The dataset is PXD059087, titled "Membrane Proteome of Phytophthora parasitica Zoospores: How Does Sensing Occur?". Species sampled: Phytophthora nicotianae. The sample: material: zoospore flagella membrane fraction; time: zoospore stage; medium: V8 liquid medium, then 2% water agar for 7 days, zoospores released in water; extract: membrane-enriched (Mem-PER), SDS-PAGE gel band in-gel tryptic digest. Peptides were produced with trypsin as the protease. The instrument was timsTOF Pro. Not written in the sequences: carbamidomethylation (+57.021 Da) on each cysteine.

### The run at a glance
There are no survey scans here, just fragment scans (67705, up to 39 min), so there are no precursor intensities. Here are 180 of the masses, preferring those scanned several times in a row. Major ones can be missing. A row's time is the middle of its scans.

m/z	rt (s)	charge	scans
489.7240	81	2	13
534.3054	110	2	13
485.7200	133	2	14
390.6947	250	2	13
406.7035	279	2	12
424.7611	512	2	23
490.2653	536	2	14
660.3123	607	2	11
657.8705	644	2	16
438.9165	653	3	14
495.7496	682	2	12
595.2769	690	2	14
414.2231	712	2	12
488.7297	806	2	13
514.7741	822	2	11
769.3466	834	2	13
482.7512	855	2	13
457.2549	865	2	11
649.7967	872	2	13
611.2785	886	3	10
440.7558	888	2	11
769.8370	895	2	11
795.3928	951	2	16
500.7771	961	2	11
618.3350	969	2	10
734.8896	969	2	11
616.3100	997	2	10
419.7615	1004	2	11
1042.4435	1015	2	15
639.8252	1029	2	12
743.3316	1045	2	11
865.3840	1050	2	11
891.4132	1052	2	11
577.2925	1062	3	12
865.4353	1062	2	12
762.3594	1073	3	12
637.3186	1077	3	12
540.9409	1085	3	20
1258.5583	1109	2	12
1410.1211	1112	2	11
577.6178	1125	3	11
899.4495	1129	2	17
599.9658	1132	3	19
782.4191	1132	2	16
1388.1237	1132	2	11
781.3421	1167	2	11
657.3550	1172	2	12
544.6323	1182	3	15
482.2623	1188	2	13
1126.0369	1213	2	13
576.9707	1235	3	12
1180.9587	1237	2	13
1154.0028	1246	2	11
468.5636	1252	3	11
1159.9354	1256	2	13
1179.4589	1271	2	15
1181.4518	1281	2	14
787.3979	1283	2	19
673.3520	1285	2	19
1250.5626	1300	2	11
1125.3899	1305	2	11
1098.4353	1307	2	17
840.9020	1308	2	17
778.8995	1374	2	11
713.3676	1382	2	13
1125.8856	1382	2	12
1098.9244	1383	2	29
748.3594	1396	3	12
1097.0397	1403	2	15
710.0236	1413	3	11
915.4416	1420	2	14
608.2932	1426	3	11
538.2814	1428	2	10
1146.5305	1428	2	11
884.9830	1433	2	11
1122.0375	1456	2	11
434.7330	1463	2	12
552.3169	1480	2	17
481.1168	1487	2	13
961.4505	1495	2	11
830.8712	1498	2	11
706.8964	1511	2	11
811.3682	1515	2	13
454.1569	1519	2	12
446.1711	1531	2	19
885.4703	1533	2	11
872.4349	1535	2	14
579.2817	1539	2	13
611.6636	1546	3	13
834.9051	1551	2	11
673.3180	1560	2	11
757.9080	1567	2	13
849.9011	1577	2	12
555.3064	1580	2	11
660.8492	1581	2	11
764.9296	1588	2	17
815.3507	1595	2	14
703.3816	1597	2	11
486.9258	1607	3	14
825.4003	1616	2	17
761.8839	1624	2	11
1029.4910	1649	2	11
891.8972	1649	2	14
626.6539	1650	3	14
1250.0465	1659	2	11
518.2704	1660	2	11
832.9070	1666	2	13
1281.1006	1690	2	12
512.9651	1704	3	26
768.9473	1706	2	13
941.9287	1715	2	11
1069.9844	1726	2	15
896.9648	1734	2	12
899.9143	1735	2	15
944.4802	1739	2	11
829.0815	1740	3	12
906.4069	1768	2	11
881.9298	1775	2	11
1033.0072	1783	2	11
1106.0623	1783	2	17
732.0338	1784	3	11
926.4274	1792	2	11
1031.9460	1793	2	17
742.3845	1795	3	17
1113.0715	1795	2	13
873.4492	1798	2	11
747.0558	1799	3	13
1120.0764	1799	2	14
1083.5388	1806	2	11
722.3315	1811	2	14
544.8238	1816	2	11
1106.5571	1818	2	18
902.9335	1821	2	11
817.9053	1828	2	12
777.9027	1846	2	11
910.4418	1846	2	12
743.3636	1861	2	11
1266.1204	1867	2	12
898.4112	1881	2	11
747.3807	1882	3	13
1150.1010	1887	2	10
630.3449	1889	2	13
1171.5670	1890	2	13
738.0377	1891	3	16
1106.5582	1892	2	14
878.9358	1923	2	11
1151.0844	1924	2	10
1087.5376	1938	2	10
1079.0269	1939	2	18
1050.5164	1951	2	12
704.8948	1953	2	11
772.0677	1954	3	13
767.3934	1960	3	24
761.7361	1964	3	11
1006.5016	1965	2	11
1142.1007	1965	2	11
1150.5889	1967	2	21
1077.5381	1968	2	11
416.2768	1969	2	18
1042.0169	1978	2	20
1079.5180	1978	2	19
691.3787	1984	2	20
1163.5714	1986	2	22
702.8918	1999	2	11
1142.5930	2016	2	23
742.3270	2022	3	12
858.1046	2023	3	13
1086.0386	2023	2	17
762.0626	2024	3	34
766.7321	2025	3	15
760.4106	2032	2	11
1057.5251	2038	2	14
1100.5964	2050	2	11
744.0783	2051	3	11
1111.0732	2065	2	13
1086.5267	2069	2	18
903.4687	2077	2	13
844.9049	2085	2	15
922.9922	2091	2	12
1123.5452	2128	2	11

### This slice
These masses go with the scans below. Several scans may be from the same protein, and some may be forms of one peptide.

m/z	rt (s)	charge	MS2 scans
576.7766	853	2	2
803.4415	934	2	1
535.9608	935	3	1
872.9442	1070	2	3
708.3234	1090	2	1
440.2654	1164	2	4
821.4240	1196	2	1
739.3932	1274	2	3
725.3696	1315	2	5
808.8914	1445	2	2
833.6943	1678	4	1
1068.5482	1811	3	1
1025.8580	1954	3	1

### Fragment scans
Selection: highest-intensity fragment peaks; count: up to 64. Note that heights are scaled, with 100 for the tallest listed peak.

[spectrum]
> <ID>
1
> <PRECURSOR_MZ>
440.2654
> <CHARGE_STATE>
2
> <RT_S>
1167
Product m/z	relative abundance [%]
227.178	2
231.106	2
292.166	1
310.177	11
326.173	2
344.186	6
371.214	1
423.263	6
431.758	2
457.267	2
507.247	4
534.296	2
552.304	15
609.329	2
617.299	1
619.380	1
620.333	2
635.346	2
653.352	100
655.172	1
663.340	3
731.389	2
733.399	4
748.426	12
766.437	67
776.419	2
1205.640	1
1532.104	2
Fragment annotation:
y(2): 310.177
y(3): 423.263
y(4): 552.304
y(5): 653.352
y(6): 766.437
b(2): 227.178
b(4): 457.267
y(2)-H2O: 292.166
y(4)-H2O: 534.296
y(5)-H2O: 635.346
y(6)-H2O: 748.426
int(TEIY): 507.247
Match: ILTEIYK (98%)
Source protein: Uncharacterized protein (L915_10152, W2GPP6)

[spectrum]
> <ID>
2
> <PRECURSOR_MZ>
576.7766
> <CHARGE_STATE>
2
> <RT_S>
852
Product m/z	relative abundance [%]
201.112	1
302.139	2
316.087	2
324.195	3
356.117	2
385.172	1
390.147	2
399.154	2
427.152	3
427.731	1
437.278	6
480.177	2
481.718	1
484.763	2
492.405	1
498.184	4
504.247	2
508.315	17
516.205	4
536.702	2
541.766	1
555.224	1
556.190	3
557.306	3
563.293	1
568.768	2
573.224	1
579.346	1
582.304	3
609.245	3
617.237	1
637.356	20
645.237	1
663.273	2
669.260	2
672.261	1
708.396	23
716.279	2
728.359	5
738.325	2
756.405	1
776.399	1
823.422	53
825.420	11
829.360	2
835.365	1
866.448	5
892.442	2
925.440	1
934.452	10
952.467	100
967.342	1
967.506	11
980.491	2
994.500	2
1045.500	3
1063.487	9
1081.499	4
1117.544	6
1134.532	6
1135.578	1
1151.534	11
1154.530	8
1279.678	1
Fragment annotation: nothing assigned
Match: none found

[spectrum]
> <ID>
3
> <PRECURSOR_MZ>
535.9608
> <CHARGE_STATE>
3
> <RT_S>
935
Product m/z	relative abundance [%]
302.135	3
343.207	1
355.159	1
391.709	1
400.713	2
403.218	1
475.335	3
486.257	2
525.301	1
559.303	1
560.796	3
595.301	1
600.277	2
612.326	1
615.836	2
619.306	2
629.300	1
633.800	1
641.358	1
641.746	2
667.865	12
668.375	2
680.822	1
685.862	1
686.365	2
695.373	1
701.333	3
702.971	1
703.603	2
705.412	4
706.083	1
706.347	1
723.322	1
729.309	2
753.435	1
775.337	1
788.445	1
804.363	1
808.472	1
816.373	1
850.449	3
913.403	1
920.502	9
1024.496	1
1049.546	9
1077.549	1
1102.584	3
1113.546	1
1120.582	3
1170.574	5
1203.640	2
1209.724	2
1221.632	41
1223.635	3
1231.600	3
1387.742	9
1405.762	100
Fragment annotation:
y(6): 705.412
y(8): 920.502
y(9): 1049.546
y(10): 1120.582
y(10)++: 560.796
y(11): 1221.632
y(12)++: 667.865
y(13): 1405.762
b(7): 686.365
y(7)-H2O: 788.445
y(10)-H2O: 1102.584
y(13)-H2O: 1387.742
b(11)-H2O: 1113.546
int(TAE): 302.135
Match: SIAITAENTTESIKK (99%)
Source protein: Uncharacterized protein (L915_10152, W2GPP6)

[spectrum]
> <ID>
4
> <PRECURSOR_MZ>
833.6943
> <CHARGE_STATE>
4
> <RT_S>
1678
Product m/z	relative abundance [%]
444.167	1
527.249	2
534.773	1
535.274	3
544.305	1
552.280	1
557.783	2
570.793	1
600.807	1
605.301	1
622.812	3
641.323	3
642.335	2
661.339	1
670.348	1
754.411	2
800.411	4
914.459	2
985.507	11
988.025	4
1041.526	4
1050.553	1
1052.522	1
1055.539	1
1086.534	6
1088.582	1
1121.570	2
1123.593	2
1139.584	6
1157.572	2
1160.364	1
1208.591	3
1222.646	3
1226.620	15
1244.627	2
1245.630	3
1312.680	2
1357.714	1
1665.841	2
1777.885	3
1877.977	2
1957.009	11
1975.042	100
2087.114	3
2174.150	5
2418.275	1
Fragment annotation:
y(18): 1877.977
y(19): 1975.042
y(19)++: 988.025
y(22)++: 1123.593
y(24): 2418.275
b(7): 800.411
b(8): 914.459
b(9): 985.507
b(10): 1086.534
b(11): 1157.572
b(12): 1244.627
b(12)++: 622.812
b(13): 1357.714
y(10)-NH3++: 552.280
y(19)-H2O: 1957.009
b(10)-H2O++: 534.773
b(11)-H2O: 1139.584
b(12)-H2O: 1226.620
b(13)-H2O++: 670.348
b(12) 13C: 1245.630
Match: KTIQAEENATASLPTGNSIAITAENTTESIKK (90%)
Source protein: Uncharacterized protein (L915_10152, W2GPP6)

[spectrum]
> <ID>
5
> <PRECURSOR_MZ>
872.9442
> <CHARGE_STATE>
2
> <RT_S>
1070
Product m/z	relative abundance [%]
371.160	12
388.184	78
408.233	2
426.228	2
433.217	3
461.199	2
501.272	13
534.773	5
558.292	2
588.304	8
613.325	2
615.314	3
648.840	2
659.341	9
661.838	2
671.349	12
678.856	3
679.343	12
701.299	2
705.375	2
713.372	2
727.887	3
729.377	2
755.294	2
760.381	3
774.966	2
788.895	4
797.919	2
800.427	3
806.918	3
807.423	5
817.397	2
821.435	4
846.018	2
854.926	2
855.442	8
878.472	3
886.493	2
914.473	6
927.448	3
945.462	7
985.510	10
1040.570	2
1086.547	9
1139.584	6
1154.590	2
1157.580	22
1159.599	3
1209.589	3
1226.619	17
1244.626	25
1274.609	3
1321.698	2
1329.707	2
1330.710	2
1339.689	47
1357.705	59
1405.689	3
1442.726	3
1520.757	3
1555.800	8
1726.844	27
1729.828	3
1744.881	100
Relative to scan 4, this peptide measures about 1586.87 Da lighter. The peaks in common include scan 4's b(7), b(8), b(9), b(10), b(11), b(12) and b(13).
Fragment annotation:
y(4): 388.184
y(5): 501.272
y(6): 588.304
y(7): 659.341
y(8): 760.381
y(10): 945.462
y(13): 1274.609
b(7): 800.427
b(8): 914.473
b(9): 985.510
b(10): 1086.547
b(11): 1157.580
b(12): 1244.626
b(13): 1357.705
b(13)++: 679.343
b(14)++: 727.887
b(15): 1555.800
b(16)++: 806.918
y(4)-NH3: 371.160
y(10)-H2O: 927.448
b(10)-H2O++: 534.773
b(11)-H2O: 1139.584
b(12)-H2O: 1226.619
b(13)-H2O: 1339.689
b(16)-H2O++: 797.919
a(13): 1329.707
precursor: 1744.881
a(13) 13C: 1330.710
Match: KTIQAEENATASLPTGN (99%)
Source protein: Uncharacterized protein (L915_10152, W2GPP6)

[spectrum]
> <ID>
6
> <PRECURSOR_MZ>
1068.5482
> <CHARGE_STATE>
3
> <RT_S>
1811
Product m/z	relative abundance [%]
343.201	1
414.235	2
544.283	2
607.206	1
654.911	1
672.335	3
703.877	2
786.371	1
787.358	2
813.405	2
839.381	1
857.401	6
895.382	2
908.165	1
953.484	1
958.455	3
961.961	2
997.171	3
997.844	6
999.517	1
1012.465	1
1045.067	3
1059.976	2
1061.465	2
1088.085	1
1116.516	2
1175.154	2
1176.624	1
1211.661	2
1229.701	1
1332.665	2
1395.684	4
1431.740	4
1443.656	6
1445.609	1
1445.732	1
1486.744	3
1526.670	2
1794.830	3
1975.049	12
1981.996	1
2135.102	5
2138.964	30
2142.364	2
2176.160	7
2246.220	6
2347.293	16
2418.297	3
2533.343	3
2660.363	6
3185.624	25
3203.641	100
Compared with scan 4, this peptide measures about 128.13 Da lighter. Shared peaks include scan 4's y(19) and y(24). Shifted by that mass: that scan's b(9) to 857.401 (b(8) here), b(12) to 1116.516 (b(11) here).
Fragment annotation:
y(19): 1975.049
y(21)++: 1088.085
y(22): 2246.220
y(23): 2347.293
y(24): 2418.297
y(29)+++: 997.171
b(3): 343.201
b(4): 414.235
b(6): 672.335
b(7): 786.371
b(8): 857.401
b(9): 958.455
b(11): 1116.516
y(29)-NH3++: 1486.744
b(8)-H2O: 839.381
b(10)-NH3: 1012.465
precursor: 3203.641
Match: TIQAEENATASLPTGNSIAITAENTTESIKK (90%)
Source protein: Uncharacterized protein (L915_10152, W2GPP6)

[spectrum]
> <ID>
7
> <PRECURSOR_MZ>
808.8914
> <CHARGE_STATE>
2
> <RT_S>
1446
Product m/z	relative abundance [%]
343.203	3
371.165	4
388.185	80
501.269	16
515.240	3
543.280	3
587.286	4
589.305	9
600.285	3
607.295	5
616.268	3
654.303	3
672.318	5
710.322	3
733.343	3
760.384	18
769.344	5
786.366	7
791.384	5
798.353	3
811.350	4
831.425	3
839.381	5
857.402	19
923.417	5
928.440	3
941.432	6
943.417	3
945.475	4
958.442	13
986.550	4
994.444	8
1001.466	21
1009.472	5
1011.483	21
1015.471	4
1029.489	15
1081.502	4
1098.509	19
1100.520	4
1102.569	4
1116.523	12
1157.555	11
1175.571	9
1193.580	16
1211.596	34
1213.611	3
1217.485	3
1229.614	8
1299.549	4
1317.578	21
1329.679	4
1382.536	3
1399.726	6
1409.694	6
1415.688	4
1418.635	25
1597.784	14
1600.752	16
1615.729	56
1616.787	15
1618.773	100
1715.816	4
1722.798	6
Compared with scan 5, this peptide measures about 128.11 Da lighter. Recurring here: scan 5's y(4), y(5), y(8) and y(10). Shifted by that mass: scan 5's b(7) to 672.318 (b(6) here), b(8) to 786.366 (b(7) here), b(9) to 857.402 (b(8) here), b(10) to 958.442 (b(9) here), b(11) to 1029.489 (b(10) here).
Fragment annotation:
y(4): 388.185
y(5): 501.269
y(8): 760.384
y(9): 831.425
y(10): 945.475
b(3): 343.203
b(5): 543.280
b(6): 672.318
b(7): 786.366
b(8): 857.402
b(9): 958.442
b(10): 1029.489
b(11): 1116.523
b(12): 1229.614
y(10)-NH3: 928.440
b(7)-NH3: 769.344
b(9)-NH3: 941.432
b(10)-H2O: 1011.483
b(11)-H2O: 1098.509
b(12)-H2O: 1211.596
b(14)-H2O: 1409.694
precursor: 1616.787
Match: TIQAEENATASLPTGN (99%)
Source protein: Uncharacterized protein (L915_10152, W2GPP6)

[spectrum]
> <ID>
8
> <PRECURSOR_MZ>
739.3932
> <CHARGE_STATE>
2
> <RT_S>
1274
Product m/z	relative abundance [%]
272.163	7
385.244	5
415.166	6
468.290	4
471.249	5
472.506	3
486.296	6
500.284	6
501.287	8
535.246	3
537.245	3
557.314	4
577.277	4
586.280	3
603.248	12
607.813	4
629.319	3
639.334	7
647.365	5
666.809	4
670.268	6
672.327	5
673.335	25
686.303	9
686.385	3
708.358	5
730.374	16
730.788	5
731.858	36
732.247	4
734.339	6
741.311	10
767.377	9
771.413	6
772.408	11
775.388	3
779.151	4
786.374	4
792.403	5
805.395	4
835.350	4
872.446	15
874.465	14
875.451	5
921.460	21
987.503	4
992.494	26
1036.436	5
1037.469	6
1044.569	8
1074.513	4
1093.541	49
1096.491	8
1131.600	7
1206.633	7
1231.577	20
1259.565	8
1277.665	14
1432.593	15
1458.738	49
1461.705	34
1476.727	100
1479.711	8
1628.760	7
Relative to scan 3, the neutral mass is about 128.09 Da lighter. Shifted by that mass: scan 3's y(8) to 792.403 (y(7) here), y(9) to 921.460 (y(8) here), y(10) to 992.494 (y(9) here), y(11) to 1093.541 (y(10) here), y(13) to 1277.665 (y(12) here).
Fragment annotation:
y(7): 792.403
y(8): 921.460
y(9): 992.494
y(10): 1093.541
y(11): 1206.633
y(12): 1277.665
y(12)++: 639.334
b(3): 272.163
b(4): 385.244
b(5): 486.296
b(7): 686.385
y(7)-NH3: 775.388
b(5)-H2O: 468.290
precursor-H2O++: 730.374
Match: SIAITAENTTESIK (90%)
Source protein: Uncharacterized protein (L915_10152, W2GPP6)

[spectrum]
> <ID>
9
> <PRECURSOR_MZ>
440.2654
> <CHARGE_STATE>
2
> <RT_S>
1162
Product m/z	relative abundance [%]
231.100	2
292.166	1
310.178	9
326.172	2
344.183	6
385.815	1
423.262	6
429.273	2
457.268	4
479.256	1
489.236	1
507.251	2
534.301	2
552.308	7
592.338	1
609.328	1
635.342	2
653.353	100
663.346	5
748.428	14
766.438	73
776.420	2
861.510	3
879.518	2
The same precursor as scan 1 and at about the same time. Shared peaks include scan 1's b(4), y(2), y(3), y(4), y(5) and y(6).
Fragment annotation:
y(2): 310.178
y(3): 423.262
y(4): 552.308
y(5): 653.353
y(6): 766.438
b(4): 457.268
y(2)-H2O: 292.166
y(5)-H2O: 635.342
y(6)-H2O: 748.428
a(4): 429.273
precursor: 879.518
int(TE): 231.100
int(LTE-H2O): 326.172
int(LTE): 344.183
int(TEIY): 507.251
Match: ILTEIYK (90%); or LITELYK (5%)
Source protein: Uncharacterized protein (L915_10152, W2GPP6)

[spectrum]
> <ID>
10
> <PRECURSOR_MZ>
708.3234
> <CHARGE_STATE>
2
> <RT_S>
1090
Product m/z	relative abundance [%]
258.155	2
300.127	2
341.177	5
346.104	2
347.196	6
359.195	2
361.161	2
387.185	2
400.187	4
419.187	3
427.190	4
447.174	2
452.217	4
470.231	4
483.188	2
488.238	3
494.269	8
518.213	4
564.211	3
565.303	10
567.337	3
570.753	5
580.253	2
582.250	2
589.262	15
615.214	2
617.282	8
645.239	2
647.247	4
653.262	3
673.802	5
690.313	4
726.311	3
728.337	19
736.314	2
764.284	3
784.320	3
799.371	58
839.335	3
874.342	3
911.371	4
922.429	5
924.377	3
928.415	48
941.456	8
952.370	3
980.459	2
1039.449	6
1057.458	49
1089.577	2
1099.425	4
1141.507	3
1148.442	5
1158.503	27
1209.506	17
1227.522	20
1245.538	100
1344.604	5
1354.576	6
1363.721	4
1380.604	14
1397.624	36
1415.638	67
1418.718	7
Fragment annotation:
y(3): 347.196
y(4): 494.269
y(5): 565.303
y(6): 728.337
y(7): 799.371
y(7)++: 400.187
y(8): 928.415
y(9): 1057.458
y(10): 1158.503
y(11): 1245.538
y(12): 1344.604
b(4): 359.195
b(5): 488.238
b(6): 617.282
y(9)-H2O: 1039.449
y(10)-H2O++: 570.753
y(11)-H2O: 1227.522
b(5)-H2O: 470.231
precursor: 1415.638
int(STEE): 447.174
Match: AVSTEEAM(diox)AFAEK (90%)
Source protein: Uncharacterized protein (L915_10152, W2GPP6)

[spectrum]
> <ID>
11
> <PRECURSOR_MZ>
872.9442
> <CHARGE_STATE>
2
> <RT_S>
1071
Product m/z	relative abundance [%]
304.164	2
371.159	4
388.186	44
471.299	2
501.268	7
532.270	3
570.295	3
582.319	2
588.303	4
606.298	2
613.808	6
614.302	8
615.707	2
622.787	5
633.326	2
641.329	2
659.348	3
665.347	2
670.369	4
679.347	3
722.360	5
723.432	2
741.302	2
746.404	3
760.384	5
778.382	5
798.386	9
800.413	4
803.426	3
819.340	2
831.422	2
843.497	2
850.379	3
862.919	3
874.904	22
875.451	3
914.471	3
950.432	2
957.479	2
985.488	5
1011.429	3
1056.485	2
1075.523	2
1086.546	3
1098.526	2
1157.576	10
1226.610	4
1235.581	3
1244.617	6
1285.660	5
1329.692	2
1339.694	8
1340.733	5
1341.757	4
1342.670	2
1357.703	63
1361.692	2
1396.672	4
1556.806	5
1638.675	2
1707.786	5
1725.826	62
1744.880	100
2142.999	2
The same precursor as scan 5 and at about the same time. The peaks in common include scan 5's b(12), b(13), b(13)++, y(4), y(5), y(6), y(7) and y(8).
Fragment annotation:
y(4): 388.186
y(5): 501.268
y(6): 588.303
y(7): 659.348
y(8): 760.384
y(9): 831.422
b(4): 471.299
b(7): 800.413
b(8): 914.471
b(9): 985.488
b(10): 1086.546
b(11): 1157.576
b(12): 1244.617
b(13): 1357.703
b(13)++: 679.347
y(4)-NH3: 371.159
y(6)-H2O: 570.295
y(7)-H2O: 641.329
y(11)-H2O: 1056.485
b(12)-H2O: 1226.610
b(12)-H2O++: 613.808
b(12)-NH3++: 614.302
b(13)-H2O: 1339.694
b(16)-NH3++: 798.386
precursor: 1744.880
Match: KTIQAEENATASLPTGN (99%)
Source protein: Uncharacterized protein (L915_10152, W2GPP6)

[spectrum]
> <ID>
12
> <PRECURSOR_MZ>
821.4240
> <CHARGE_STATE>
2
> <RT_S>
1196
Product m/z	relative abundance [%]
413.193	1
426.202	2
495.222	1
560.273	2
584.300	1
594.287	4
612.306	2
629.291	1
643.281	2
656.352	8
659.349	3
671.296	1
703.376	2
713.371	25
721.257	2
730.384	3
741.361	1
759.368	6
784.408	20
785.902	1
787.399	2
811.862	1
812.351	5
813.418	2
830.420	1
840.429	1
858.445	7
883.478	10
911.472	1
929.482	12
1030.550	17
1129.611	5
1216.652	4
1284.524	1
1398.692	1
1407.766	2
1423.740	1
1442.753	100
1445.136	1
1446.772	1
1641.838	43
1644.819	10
Fragment annotation: nothing assigned
Match: unidentified

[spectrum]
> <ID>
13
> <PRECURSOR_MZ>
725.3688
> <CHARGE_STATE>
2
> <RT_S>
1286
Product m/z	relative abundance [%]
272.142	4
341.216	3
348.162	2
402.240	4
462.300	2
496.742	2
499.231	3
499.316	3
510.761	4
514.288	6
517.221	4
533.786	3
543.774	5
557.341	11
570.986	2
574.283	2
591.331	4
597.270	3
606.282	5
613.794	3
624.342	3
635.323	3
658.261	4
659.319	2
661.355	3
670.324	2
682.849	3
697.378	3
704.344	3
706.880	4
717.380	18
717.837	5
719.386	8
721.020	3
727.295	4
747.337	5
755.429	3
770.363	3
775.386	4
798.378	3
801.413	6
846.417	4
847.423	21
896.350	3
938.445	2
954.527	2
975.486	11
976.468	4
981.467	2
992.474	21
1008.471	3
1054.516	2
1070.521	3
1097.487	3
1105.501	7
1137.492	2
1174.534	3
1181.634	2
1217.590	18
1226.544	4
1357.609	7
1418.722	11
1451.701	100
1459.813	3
Fragment annotation: nothing assigned
Match: no reliable match

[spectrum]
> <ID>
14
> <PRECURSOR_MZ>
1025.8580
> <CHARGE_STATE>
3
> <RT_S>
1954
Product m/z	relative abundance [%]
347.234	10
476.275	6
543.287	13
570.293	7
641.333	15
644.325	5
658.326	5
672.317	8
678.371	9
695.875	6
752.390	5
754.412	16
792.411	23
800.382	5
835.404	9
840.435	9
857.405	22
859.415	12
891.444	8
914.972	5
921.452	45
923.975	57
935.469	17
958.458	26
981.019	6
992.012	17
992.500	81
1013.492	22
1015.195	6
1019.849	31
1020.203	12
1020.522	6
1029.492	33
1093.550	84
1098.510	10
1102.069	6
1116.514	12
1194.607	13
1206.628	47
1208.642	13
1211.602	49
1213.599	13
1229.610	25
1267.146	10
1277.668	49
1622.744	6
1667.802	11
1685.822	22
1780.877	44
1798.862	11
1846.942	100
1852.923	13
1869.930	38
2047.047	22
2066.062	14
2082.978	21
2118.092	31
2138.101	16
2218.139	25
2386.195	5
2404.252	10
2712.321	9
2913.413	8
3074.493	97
Compared with scan 6, the neutral mass is about 128.07 Da lighter. The peaks in common include that scan's b(8), b(9) and b(11). Moved by the same mass: scan 6's y(19) to 1846.942 (y(18) here).
Fragment annotation:
y(3): 347.234
y(4): 476.275
y(6): 678.371
y(7): 792.411
y(8): 921.452
y(9): 992.500
y(10): 1093.550
y(11): 1206.628
y(12): 1277.668
y(13)++: 695.875
y(18): 1846.942
y(18)++: 923.975
y(20): 2047.047
y(21): 2118.092
y(24): 2404.252
y(25)++: 1267.146
b(5): 543.287
b(6): 672.317
b(8): 857.405
b(9): 958.458
b(10): 1029.492
b(11): 1116.514
b(12): 1229.610
b(17): 1685.822
b(18): 1798.862
b(19): 1869.930
y(18)-H2O++: 914.972
y(24)-H2O: 2386.195
b(11)-H2O: 1098.510
b(12)-H2O: 1211.602
b(17)-H2O: 1667.802
b(18)-H2O: 1780.877
b(19)-NH3: 1852.923
b(21)-H2O: 2066.062
b(22)-NH3: 2138.101
b(27)-NH3: 2712.321
a(6): 644.325
precursor-H2O+++: 1019.849
int(PTGNSI): 570.293
Match: TIQAEENATASLPTGNSIAITAENTTESIK (99%)
Source protein: Uncharacterized protein (L915_10152, W2GPP6)

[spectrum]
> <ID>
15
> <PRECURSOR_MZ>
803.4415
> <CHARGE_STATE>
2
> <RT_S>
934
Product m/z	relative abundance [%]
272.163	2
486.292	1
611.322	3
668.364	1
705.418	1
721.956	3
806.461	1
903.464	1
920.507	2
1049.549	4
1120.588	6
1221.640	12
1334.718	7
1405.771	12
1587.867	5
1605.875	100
The same neutral mass as scan 3, in a different charge state and at about the same time. Recurring here: that scan's y(6), y(8), y(9), y(10), y(11) and y(13).
Fragment annotation:
y(6): 705.418
y(7): 806.461
y(8): 920.507
y(9): 1049.549
y(10): 1120.588
y(11): 1221.640
y(11)++: 611.322
y(12): 1334.718
y(13): 1405.771
b(3): 272.163
b(5): 486.292
b(7)-H2O: 668.364
precursor: 1605.875
Match: SIAITAENTTESIKK (99%)
Source protein: Uncharacterized protein (L915_10152, W2GPP6)

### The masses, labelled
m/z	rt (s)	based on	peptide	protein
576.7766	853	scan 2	unknown	-
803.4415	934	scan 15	SIAITAENTTESIKK	Uncharacterized protein (W2GPP6)
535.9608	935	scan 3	SIAITAENTTESIKK	Uncharacterized protein (W2GPP6)
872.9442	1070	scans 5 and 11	KTIQAEENATASLPTGN	Uncharacterized protein (W2GPP6)
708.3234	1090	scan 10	AVSTEEAM(diox)AFAEK	Uncharacterized protein (W2GPP6)
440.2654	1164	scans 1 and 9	ILTEIYK	Uncharacterized protein (W2GPP6)
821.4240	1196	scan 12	unknown	-
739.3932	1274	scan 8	SIAITAENTTESIK	Uncharacterized protein (W2GPP6)
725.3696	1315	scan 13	unknown	-
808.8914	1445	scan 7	TIQAEENATASLPTGN	Uncharacterized protein (W2GPP6)
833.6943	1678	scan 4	KTIQAEENATASLPTGNSIAITAENTTESIKK	Uncharacterized protein (W2GPP6)
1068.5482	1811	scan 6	TIQAEENATASLPTGNSIAITAENTTESIKK	Uncharacterized protein (W2GPP6)
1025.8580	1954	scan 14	TIQAEENATASLPTGNSIAITAENTTESIK	Uncharacterized protein (W2GPP6)

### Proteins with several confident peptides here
- Scans 1, 3, 4, 5, 6, 7, 8, 9, 10, 11, 14 and 15: 9 peptides of Uncharacterized protein (L915_10152, W2GPP6). These scans cover residues 134-146, 169-175 and 180-211 of its 218 residues.